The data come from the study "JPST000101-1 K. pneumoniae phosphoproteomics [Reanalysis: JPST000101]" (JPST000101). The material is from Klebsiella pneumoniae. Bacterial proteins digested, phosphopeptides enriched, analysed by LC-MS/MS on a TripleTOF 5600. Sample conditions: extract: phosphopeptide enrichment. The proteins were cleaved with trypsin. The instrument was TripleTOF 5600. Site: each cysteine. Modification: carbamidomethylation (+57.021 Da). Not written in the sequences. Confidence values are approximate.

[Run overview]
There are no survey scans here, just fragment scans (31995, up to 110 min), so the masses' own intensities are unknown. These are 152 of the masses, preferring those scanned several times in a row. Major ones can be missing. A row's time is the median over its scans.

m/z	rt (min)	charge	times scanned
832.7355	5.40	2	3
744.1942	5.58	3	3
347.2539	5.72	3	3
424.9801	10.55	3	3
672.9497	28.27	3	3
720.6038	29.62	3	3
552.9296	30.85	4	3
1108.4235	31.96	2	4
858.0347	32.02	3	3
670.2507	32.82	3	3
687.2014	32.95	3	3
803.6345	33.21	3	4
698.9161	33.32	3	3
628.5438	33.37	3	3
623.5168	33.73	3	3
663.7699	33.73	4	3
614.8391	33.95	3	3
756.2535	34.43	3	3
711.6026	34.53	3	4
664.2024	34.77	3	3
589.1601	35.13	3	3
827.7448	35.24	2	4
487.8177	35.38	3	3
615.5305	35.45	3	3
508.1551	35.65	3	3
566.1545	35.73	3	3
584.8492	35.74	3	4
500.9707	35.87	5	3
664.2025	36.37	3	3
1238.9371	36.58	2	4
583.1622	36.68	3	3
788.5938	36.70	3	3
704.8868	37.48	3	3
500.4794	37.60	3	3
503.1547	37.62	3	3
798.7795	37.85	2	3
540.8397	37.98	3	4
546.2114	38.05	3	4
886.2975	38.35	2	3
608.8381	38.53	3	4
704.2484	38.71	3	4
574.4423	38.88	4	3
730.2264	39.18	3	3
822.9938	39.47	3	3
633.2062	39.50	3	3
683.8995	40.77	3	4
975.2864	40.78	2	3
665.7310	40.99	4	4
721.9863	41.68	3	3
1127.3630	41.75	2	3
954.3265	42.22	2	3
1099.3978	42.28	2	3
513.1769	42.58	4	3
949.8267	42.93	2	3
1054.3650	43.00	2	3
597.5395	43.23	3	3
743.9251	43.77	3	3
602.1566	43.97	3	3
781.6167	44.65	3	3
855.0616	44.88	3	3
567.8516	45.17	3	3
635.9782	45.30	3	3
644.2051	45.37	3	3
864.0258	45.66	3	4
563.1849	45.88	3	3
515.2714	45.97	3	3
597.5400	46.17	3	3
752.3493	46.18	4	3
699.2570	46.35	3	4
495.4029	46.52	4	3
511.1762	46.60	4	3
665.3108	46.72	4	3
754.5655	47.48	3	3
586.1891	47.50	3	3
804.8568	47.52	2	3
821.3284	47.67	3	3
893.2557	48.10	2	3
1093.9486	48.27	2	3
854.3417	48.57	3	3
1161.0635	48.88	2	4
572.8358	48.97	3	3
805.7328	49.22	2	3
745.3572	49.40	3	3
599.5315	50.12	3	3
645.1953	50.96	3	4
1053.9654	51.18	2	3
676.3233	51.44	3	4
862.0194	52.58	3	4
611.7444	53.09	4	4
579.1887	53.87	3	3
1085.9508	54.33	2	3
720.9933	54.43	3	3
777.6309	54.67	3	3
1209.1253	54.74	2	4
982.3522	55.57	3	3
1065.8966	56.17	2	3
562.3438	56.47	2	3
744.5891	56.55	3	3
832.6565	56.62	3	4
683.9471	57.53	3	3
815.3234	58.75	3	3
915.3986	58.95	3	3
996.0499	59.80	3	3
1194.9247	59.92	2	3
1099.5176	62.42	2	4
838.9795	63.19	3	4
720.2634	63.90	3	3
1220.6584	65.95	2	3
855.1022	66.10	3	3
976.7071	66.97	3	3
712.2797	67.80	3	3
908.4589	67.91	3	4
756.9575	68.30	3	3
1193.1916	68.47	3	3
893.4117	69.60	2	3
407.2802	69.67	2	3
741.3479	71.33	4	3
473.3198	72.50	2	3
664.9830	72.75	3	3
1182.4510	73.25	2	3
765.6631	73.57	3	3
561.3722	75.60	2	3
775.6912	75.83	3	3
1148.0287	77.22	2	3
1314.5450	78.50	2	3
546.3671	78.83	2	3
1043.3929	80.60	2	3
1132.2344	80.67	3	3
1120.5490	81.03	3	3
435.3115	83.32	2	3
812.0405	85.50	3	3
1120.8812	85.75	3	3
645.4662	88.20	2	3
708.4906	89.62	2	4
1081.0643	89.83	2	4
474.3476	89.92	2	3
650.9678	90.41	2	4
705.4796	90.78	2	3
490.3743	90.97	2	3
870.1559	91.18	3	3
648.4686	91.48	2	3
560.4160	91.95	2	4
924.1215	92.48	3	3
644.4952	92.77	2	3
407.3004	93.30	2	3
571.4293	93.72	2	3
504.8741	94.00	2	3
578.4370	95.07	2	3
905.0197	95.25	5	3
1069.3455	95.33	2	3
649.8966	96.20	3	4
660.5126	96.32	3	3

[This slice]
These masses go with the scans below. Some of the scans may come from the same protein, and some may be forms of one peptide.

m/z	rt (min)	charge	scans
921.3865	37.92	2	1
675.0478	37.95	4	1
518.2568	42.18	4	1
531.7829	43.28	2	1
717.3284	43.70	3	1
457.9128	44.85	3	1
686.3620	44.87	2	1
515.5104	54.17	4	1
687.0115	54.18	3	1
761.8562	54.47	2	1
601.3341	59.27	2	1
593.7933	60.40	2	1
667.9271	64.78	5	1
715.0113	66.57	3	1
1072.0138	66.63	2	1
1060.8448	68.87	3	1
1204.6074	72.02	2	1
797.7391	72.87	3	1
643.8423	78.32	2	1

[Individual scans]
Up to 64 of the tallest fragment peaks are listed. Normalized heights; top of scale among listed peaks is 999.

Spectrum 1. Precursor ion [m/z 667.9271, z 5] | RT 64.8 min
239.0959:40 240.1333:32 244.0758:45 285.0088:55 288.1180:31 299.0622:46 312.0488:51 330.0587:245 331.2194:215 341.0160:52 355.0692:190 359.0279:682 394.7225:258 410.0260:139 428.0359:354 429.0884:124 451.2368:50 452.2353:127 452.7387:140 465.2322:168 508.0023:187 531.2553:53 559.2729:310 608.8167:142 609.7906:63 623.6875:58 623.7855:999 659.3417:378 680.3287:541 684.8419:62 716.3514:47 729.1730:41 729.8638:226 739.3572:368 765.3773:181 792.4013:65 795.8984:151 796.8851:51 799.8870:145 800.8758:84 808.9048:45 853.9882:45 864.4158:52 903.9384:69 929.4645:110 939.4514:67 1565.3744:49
Matches:
- RGTSVFSGHMGELVASELCTVVDDGTIADRR (0.99)
Protein: Suppresses inhibitory activity of CsrA (tldD, A6TER1)
Annotated peaks:
288.1180: internal ASE
331.2194: y2
394.7225: y7++
452.2353: y8++
452.7387: y8++ isotope
465.2322: b9++
608.8167: y11++
623.7855: b12++
659.3417: y12++
680.3287: b13++
729.8638: b14++
739.3572: y13++
765.3773: b15++
792.4013: b8
795.8984: y14++
799.8870: b16-H2O++
808.9048: b16++
864.4158: b17-H2O++
903.9384: y16++
929.4645: b9
939.4514: y17++

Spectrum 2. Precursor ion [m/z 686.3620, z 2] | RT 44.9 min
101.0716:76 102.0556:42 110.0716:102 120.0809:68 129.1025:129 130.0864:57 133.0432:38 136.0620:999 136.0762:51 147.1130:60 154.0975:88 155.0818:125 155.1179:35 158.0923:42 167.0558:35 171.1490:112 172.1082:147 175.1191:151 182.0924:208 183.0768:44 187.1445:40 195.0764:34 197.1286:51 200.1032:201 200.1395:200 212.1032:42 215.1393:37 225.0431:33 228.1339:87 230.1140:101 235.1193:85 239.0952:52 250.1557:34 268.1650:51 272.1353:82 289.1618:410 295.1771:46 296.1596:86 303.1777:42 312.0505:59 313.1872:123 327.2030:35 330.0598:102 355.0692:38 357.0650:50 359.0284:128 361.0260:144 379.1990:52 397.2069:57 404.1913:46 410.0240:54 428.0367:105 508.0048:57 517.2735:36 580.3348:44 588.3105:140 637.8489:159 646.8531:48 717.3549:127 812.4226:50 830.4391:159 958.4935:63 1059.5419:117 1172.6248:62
Matches:
- QAITQLEALDNR (0.90)
Protein: Outer membrane protein assembly factor BamD (bamD, A0A9Q4RR01)
Annotated peaks:
101.0716: a1
102.0556: imm(E)
158.0923: y1-NH3
172.1082: a2
175.1191: y1
182.0924: b2-H2O
183.0768: b2-NH3
200.1032: b2
272.1353: y2-NH3
289.1618: y2
295.1771: b3-H2O
296.1596: b3-NH3
313.1872: b3
397.2069: b4-NH3
404.1913: y3
517.2735: y4
588.3105: y5
717.3549: y6
812.4226: y7-H2O
830.4391: y7
958.4935: y8
1059.5419: y9
1172.6248: y10

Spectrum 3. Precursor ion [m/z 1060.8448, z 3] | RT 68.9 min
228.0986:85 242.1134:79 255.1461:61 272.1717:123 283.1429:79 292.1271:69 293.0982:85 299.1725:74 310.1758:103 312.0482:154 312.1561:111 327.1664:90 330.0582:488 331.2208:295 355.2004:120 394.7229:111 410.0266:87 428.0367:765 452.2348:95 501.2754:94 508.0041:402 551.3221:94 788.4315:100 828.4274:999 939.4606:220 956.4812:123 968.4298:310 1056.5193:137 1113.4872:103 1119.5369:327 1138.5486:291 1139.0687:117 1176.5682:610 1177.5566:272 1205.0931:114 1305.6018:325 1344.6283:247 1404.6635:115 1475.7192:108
Matches:
- GTSVFSGHMGELVASELCTVVDDGTIADRR at M+1 (0.60)
Protein: Suppresses inhibitory activity of CsrA (tldD, A6TER1), if the peptide is right
Annotated peaks:
228.0986: b3-H2O
327.1664: b4-H2O
331.2208: y2
394.7229: y7++
452.2348: y8++
788.4315: y7
939.4606: y17++
1138.5486: y21++
1344.6283: y25++

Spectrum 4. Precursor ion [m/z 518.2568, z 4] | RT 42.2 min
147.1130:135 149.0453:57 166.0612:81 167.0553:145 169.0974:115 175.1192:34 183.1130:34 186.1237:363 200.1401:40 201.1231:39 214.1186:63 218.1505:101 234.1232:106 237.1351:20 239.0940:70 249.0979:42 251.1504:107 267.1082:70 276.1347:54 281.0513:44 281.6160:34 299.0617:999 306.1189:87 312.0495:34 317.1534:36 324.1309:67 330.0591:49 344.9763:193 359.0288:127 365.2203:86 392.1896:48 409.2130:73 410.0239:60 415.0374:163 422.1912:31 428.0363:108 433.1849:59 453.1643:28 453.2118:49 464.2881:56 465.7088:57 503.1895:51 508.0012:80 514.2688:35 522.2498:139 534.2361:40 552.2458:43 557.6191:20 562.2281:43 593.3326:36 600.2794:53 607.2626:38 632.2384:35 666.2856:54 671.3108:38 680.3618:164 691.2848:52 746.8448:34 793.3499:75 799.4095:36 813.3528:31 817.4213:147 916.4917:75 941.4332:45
Matches:
- NVGEHEVNFQVHSEVFAK (0.99)
Protein: Large ribosomal subunit protein bL9 (rplI, A6THB4)
Annotated peaks:
147.1130: y1
183.1130: y3++
186.1237: a2
200.1401: y2-H2O
201.1231: y2-NH3
214.1186: b2
218.1505: y2
306.1189: internal GEH-H2O
324.1309: internal GEH
365.2203: y3
409.2130: y7++
453.2118: internal VHSE
464.2881: y4
514.2688: y9-NH3++
557.6191: y14+++
593.3326: y5
666.2856: b6
680.3618: y6
799.4095: y7-H2O
817.4213: y7
916.4917: y8

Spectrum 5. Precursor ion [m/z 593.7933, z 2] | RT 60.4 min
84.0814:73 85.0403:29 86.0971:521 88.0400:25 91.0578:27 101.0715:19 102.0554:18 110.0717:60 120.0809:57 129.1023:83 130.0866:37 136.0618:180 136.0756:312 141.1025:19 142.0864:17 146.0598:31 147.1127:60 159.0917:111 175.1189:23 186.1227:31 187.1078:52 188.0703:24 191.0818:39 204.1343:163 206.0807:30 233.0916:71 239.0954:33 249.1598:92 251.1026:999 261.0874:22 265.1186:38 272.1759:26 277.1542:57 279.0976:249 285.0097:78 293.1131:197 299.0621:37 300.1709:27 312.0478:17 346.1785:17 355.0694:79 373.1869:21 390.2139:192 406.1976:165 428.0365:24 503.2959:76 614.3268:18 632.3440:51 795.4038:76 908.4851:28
Matches:
- DYIYELWGK (0.99)
Protein: Lysozyme inhibitor (NCTC9645_06446, A0A2X3I705)
Annotated peaks:
84.0814: imm(K-NH3)
86.0971: imm(L/I)
88.0400: a1
102.0554: imm(E)
129.1023: y1-H2O
130.0866: y1-NH3
136.0756: imm(Y)
147.1127: y1
159.0917: imm(W)
186.1227: y2-H2O
187.1078: y2-NH3
204.1343: y2
249.1598: internal YI-CO
251.1026: a2
261.0874: b2-H2O
265.1186: internal YE-CO
272.1759: internal LW-CO
277.1542: internal YI
279.0976: b2
293.1131: internal YE
300.1709: internal LW
373.1869: y3-NH3
390.2139: y3
406.1976: internal IYE
503.2959: y4
614.3268: y5-H2O
632.3440: y5
795.4038: y6
908.4851: y7

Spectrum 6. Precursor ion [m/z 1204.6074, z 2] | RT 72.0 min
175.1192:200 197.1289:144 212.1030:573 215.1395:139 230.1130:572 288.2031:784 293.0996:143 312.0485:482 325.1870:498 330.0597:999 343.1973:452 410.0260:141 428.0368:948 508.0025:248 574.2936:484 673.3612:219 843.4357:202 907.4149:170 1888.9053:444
Matches:
- GATLIGSGIETMQQISM(ox)VGNDLR at M+1 (0.75)
- GATLIGSGIETM(ox)QQISMVGNDLR at M+1 (0.15)
Protein: Suppresses inhibitory activity of CsrA (tldD, A6TER1)
Annotated peaks for the leading candidate:
175.1192: y1
197.1289: internal TL-H2O
212.1030: b3-H2O
215.1395: internal TL
230.1130: b3
288.2031: y2
325.1870: b4-H2O
343.1973: b4
574.2936: y5
673.3612: y6
843.4357: y8-CH4SO

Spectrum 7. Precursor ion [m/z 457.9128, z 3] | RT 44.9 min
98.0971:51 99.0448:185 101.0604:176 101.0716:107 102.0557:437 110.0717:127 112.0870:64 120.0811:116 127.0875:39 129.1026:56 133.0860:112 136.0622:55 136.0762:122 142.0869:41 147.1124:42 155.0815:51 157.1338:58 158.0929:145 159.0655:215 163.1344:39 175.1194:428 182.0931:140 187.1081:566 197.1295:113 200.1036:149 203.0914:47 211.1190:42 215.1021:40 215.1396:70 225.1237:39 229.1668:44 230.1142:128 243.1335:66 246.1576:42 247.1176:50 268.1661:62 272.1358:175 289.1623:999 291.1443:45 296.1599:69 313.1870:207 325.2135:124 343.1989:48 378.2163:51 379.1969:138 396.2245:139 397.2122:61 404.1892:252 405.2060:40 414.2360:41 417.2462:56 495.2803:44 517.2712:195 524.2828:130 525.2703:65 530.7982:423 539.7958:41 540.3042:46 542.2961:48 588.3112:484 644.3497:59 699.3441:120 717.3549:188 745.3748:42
The same neutral mass as scan 2, at another charge and at about the same time. The peaks in common include that scan's b2, b3, y1, y2, y3, y4, y5 and y6.
Matches:
- QAITQLEALDNR (0.99)
Protein: Outer membrane protein assembly factor BamD (bamD, A0A9Q4RR01)
Annotated peaks:
101.0716: a1
102.0557: imm(E)
112.0870: imm(R-NH3)
158.0929: y1-NH3
175.1194: y1
182.0931: b2-H2O
197.1295: internal IT-H2O
200.1036: b2
215.1396: internal IT
225.1237: internal LE-H2O
230.1142: internal TQ
243.1335: internal LE
272.1358: y2-NH3
289.1623: y2
296.1599: b3-NH3
313.1870: b3
343.1989: internal ITQ
396.2245: b4-H2O
397.2122: b4-NH3
404.1892: y3
414.2360: b4
517.2712: y4
524.2828: b5-H2O
525.2703: b5-NH3
542.2961: b5
588.3112: y5
699.3441: y6-H2O
717.3549: y6

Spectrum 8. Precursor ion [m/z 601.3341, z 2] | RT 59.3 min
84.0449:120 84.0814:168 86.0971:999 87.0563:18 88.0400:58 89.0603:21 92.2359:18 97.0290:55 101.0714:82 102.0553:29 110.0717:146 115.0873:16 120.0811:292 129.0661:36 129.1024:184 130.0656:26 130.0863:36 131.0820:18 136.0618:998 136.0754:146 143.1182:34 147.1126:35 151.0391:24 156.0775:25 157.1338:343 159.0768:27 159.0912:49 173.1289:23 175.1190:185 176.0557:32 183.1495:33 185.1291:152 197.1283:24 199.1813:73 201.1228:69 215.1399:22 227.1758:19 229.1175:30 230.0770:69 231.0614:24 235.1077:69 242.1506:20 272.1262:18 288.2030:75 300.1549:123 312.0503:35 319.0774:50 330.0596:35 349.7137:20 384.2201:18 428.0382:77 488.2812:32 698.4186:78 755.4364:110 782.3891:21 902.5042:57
Matches:
- ALDFGPIAELR (0.99)
Protein: Dimethylsulfoxide reductase subunit B (dmsB, A0A927DPG4)
Annotated peaks:
84.0449: imm(E-H2O)
86.0971: imm(L/I)
88.0400: imm(D)
102.0553: imm(E)
120.0811: imm(F)
157.1338: a2
175.1190: y1
185.1291: b2
201.1228: internal LD-CO
229.1175: internal LD
288.2030: y2
300.1549: b3
349.7137: y6++
488.2812: y4
698.4186: y6
755.4364: y7
902.5042: y8

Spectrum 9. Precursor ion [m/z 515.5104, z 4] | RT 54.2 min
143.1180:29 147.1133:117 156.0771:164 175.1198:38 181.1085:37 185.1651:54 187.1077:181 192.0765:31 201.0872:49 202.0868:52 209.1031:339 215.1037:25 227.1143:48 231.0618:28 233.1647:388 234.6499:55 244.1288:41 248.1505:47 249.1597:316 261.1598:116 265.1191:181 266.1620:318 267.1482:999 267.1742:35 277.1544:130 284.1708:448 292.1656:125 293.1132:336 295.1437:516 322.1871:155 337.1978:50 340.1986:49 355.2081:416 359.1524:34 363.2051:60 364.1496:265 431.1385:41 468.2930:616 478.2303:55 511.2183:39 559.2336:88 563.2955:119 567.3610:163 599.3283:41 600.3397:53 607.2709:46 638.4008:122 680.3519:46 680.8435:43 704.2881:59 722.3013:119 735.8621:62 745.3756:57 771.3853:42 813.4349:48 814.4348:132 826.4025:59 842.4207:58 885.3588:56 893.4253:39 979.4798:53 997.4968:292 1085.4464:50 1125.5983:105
Matches:
- FFIYEAYKDDEAVLAHK (0.99)
Protein: (4S)-4-hydroxy-5-phosphonooxypentane-2,3-dione isomerase (lsrG, A6TEB3)
Annotated peaks:
147.1133: y1
181.1085: internal AH-CO
201.0872: internal EA
209.1031: internal AH
231.0618: internal DD
233.1647: internal FI-CO
234.6499: y4++
244.1288: internal KD
249.1597: internal IY-CO
261.1598: internal FI
265.1191: internal YE-CO
266.1620: y2-H2O
267.1482: a2
277.1544: internal IY
284.1708: y2
292.1656: internal YK
293.1132: internal YE
295.1437: b2
322.1871: internal LAH
337.1978: y3-H2O
355.2081: y3
363.2051: internal AYK
364.1496: internal YEA
431.1385: internal DDEA
468.2930: y4
478.2303: internal AYKD
563.2955: y10++
567.3610: y5
638.4008: y6
680.3519: y12++
735.8621: y13-H2O++
771.3853: b6
826.4025: y14++
979.4798: y9-H2O
997.4968: y9
1125.5983: y10

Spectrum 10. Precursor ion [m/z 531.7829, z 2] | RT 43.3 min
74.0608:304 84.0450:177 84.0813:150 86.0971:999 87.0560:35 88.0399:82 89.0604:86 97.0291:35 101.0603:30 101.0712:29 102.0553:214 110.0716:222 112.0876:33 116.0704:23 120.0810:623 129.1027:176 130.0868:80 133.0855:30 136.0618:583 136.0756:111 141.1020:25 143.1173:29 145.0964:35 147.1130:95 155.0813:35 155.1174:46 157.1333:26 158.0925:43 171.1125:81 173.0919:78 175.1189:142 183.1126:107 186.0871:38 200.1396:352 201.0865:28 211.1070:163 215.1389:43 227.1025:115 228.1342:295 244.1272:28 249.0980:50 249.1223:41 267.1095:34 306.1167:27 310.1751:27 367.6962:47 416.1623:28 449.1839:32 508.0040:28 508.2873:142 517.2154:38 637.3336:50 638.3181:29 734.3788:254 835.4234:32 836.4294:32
Matches:
- NLTPEVSFR (0.99)
Protein: Dimethylsulfoxide reductase subunit B (dmsB, A0A927DPG4)
Annotated peaks:
74.0608: imm(T)
84.0450: imm(E-H2O)
86.0971: imm(L/I)
87.0560: a1
102.0553: imm(E)
112.0876: imm(R-NH3)
120.0810: imm(F)
158.0925: y1-NH3
175.1189: y1
200.1396: a2
211.1070: b2-NH3
215.1389: internal LT
227.1025: internal PE
228.1342: b2
367.6962: y6++
508.2873: y4
637.3336: y5
734.3788: y6
835.4234: y7
836.4294: y7 isotope

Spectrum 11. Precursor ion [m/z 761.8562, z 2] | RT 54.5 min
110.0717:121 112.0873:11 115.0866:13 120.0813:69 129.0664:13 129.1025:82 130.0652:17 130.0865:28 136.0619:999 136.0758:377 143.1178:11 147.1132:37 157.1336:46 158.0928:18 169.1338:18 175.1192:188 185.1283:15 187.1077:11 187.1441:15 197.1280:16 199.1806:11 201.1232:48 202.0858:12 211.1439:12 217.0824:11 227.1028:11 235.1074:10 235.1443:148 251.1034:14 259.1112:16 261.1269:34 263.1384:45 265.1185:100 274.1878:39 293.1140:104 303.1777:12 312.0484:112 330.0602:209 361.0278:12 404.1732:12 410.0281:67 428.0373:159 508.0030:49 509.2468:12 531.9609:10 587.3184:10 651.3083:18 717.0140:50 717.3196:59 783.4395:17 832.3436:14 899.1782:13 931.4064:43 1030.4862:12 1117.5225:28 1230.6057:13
Matches:
- YELSVVDYYTDR (0.99)
Protein: Outer membrane protein assembly factor BamD (bamD, A0A9Q4RR01)
Annotated peaks:
112.0873: imm(R-NH3)
136.0758: imm(Y)
158.0928: y1-NH3
175.1192: y1
265.1185: a2
293.1140: b2
717.3196: y5
832.3436: y6
931.4064: y7
1030.4862: y8
1117.5225: y9
1230.6057: y10

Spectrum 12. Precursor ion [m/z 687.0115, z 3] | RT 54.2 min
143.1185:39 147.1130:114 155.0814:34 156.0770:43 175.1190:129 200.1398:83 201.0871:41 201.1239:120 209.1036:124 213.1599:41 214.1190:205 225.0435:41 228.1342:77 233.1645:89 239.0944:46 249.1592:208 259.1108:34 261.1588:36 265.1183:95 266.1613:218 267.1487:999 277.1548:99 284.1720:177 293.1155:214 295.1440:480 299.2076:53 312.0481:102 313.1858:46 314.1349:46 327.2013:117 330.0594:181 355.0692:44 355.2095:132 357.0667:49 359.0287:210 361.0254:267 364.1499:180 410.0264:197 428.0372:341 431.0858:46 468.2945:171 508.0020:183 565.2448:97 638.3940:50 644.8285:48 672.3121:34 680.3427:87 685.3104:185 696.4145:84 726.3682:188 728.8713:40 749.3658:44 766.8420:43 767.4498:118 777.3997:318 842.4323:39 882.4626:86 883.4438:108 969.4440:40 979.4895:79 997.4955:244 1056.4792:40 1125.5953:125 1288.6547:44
The same neutral mass as scan 9, in a different charge state and at about the same time. Shared peaks include scan 9's y1, y2, y3, y4, y6, y9, y10 and y12++.
Matches:
- FFIYEAYKDDEAVLAHK (0.99)
Protein: (4S)-4-hydroxy-5-phosphonooxypentane-2,3-dione isomerase (lsrG, A6TEB3)
Annotated peaks:
147.1130: y1
266.1613: y2-H2O
267.1487: a2
284.1720: y2
295.1440: b2
355.2095: y3
364.1499: internal YEA
468.2945: y4
638.3940: y6
644.8285: y11++
680.3427: y12++
767.4498: y7
882.4626: y8
979.4895: y9-H2O
997.4955: y9
1125.5953: y10
1288.6547: y11

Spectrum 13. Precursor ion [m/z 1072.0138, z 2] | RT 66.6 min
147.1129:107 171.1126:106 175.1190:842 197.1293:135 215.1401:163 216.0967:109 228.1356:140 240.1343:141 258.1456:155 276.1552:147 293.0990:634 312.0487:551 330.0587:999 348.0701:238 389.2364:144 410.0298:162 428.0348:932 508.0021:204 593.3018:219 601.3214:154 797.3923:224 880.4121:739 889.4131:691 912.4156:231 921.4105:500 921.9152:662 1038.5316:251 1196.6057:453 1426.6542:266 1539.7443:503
Matches:
- GLTNM(ox)ALDDSALQGFFGVDR (0.90)
Protein: Outer membrane protein assembly factor BamD (bamD, A0A9Q4RR01)
Annotated peaks:
171.1126: b2
175.1190: y1
593.3018: y5
797.3923: y7
1038.5316: y9
1196.6057: y11
1426.6542: y13
1539.7443: y14

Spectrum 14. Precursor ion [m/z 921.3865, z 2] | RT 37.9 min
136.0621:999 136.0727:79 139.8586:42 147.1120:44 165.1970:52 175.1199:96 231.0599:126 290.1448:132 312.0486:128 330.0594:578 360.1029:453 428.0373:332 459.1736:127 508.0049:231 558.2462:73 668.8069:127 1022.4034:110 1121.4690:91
Matches:
- DDEVVYVETDNTGDDR (0.99)
Protein: Anaerobic dimethyl sulfoxide reductase subunit A (dmsA_1, A0A447RHV2)
Annotated peaks:
175.1199: y1
231.0599: b2
290.1448: y2
360.1029: b3
459.1736: b4
558.2462: b5
1022.4034: y9
1121.4690: y10

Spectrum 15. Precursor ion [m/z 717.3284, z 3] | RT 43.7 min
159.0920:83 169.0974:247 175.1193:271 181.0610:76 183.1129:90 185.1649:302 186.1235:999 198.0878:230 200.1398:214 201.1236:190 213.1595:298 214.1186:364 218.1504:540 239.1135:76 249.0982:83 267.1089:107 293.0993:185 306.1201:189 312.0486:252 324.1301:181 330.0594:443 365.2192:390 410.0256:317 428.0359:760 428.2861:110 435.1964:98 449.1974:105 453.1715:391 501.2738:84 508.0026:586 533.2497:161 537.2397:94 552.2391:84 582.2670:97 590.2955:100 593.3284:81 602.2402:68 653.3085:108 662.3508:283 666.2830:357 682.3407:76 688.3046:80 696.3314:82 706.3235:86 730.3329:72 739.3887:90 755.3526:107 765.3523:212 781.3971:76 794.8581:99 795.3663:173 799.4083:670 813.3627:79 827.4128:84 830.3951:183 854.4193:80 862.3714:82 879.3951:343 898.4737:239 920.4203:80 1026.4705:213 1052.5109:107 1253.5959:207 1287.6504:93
Against scan 4, the neutral mass is about 79.97 Da heavier. Recurring here: that scan's b2, b6, y2, y3, y3++ and y5. Moved by the same mass, divided by the ion's charge: scan 4's y7++ to 449.1974.
Matches:
- NVGEHEVNFQVHS(ph)EVFAK (0.99)
Protein: Large ribosomal subunit protein bL9 (rplI, A6THB4)
Annotated peaks:
183.1129: y3++
186.1235: a2
200.1398: y2-H2O
201.1236: y2-NH3
214.1186: b2
218.1504: y2
239.1135: internal EH-CO
249.0982: internal EH-H2O
267.1089: internal EH
306.1201: internal GEH-H2O
324.1301: internal GEH
365.2192: y3
449.1974: y7++
453.1715: internal GEHE
537.2397: b5
593.3284: y5
662.3508: y6-H3PO4
666.2830: b6
730.3329: b13-H3PO4++
765.3523: b7
794.8581: b14-H3PO4++
795.3663: b14-H3PO4++ isotope
799.4083: y7-H3PO4
862.3714: b8-NH3
879.3951: b8
898.4737: y8-H3PO4
1026.4705: b9
1253.5959: b11
1287.6504: y11-H3PO4

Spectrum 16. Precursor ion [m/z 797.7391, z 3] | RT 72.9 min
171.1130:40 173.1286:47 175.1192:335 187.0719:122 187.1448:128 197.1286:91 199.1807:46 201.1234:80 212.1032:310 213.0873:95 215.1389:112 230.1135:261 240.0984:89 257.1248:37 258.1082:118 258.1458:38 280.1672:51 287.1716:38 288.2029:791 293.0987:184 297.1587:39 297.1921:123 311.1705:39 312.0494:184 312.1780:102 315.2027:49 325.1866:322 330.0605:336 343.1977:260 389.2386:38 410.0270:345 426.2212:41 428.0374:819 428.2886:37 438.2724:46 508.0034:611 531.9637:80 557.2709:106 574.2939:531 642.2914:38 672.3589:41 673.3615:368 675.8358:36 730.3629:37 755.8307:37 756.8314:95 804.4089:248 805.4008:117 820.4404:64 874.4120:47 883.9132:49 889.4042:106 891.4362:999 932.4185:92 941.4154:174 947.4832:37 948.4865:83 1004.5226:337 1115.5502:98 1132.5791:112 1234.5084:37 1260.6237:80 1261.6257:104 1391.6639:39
Matches:
- GATLIGSGIETMQQISMVGNDLR (0.99)
Protein: Suppresses inhibitory activity of CsrA (tldD, A6TER1)
Annotated peaks:
171.1130: internal IG
173.1286: internal IS-CO
175.1192: y1
187.1448: internal TL-CO
197.1286: internal TL-H2O
201.1234: internal IS
212.1032: b3-H2O
215.1389: internal TL
230.1135: b3
257.1248: internal QQ
258.1458: internal IGS
288.2029: y2
315.2027: a4
325.1866: b4-H2O
343.1977: b4
438.2724: b5-H2O
557.2709: y5-NH3
574.2939: y5
673.3615: y6
804.4089: y7
874.4120: y8-NH3
891.4362: y8
1004.5226: y9
1115.5502: y10-NH3
1132.5791: y10

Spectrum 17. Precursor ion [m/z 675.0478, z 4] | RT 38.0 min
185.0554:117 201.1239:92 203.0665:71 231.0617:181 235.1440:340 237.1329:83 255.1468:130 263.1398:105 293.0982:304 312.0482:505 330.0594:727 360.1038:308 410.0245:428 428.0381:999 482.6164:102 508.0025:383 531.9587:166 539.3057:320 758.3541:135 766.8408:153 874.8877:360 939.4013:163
Matches:
- DDEVVYVETDNTGDDRYGDHQVR (0.90)
Protein: Anaerobic dimethyl sulfoxide reductase subunit A (dmsA_1, A0A447RHV2)
Annotated peaks:
203.0665: a2
231.0617: b2
360.1038: b3
539.3057: y4
766.8408: y13++
874.8877: y15++
939.4013: y16++

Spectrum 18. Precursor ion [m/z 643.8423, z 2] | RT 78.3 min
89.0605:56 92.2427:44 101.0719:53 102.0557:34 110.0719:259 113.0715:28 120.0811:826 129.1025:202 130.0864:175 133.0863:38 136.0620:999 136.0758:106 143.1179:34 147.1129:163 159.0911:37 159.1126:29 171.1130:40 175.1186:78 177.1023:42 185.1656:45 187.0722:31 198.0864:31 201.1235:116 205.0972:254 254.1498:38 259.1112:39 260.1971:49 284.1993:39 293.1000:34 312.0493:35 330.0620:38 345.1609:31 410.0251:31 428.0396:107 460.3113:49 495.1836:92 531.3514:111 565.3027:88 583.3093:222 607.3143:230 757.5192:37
Matches:
- FGAS(ph)SLLASLLK (0.60)
- FGASS(ph)LLASLLK (0.40)
Protein: Deoxyribose-phosphate aldolase (deoC_2, W9BJC5)
Annotated peaks for the leading candidate:
120.0811: imm(F)
129.1025: y1-H2O
130.0864: y1-NH3
147.1129: y1
177.1023: a2
205.0972: b2
260.1971: y2
460.3113: y4
531.3514: y5
757.5192: y7

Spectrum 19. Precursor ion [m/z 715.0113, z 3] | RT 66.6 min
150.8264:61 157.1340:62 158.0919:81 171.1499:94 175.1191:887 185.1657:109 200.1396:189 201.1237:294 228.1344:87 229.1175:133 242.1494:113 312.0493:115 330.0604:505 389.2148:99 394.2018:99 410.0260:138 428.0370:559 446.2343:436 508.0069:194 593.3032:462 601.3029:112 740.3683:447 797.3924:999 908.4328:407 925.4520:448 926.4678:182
The same neutral mass as scan 13, at another charge and at about the same time. The peaks in common include scan 13's y1, y5 and y7.
Matches:
- GLTNM(ox)ALDDSALQGFFGVDR (0.90)
Protein: Outer membrane protein assembly factor BamD (bamD, A0A9Q4RR01)
Annotated peaks:
158.0919: y1-NH3
175.1191: y1
201.1237: internal LD-CO
229.1175: internal LD
242.1494: internal LQ
389.2148: y3
446.2343: y4
593.3032: y5
740.3683: y6
797.3924: y7
908.4328: y8-NH3
925.4520: y8

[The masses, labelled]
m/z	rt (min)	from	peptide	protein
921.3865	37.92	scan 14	DDEVVYVETDNTGDDR	Anaerobic dimethyl sulfoxide reductase subunit A (A0A447RHV2)
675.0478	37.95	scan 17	DDEVVYVETDNTGDDRYGDHQVR	Anaerobic dimethyl sulfoxide reductase subunit A (A0A447RHV2)
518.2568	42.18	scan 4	NVGEHEVNFQVHSEVFAK	rplI
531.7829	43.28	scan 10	NLTPEVSFR	dmsB
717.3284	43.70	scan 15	NVGEHEVNFQVHS(ph)EVFAK	rplI
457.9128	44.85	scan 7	QAITQLEALDNR	bamD
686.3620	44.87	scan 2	QAITQLEALDNR	bamD
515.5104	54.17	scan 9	FFIYEAYKDDEAVLAHK	lsrG
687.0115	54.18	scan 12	FFIYEAYKDDEAVLAHK	lsrG
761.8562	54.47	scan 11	YELSVVDYYTDR	bamD
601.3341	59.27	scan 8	ALDFGPIAELR	dmsB
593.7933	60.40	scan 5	DYIYELWGK	Lysozyme inhibitor (A0A2X3I705)
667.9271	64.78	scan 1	RGTSVFSGHMGELVASELCTVVDDGTIADRR	tldD
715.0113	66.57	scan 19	GLTNM(ox)ALDDSALQGFFGVDR	bamD
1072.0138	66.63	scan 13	GLTNM(ox)ALDDSALQGFFGVDR	bamD
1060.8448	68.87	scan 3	GTSVFSGHMGELVASELCTVVDDGTIADRR at M+1 (uncertain)	tldD, if the peptide is right
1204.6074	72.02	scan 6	GATLIGSGIETMQQISM(ox)VGNDLR at M+1 (site uncertain)	tldD
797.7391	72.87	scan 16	GATLIGSGIETMQQISMVGNDLR	tldD
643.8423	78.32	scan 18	FGAS(ph)SLLASLLK (site uncertain)	Deoxyribose-phosphate aldolase (W9BJC5)

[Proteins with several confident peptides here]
- Scans 1, 6 and 16: 2 peptides of Suppresses inhibitory activity of CsrA (tldD, A6TER1). These scans cover residues 276-306 and 424-446 of its 481 residues. Scan 3 may belong here too.
- Scans 2, 7, 11, 13 and 19: 3 peptides of Outer membrane protein assembly factor BamD (bamD, A0A9Q4RR01). These scans cover residues 50-61, 113-132 and 177-188 of its 245 residues.
- Scans 8 and 10: 2 peptides of Dimethylsulfoxide reductase subunit B (dmsB, A0A927DPG4). These scans cover residues 29-37 and 149-159 of its 216 residues.
- Scans 14 and 17: 2 peptides of Anaerobic dimethyl sulfoxide reductase subunit A (dmsA_1, A0A447RHV2). These scans cover residues 119-141 of its 855 residues.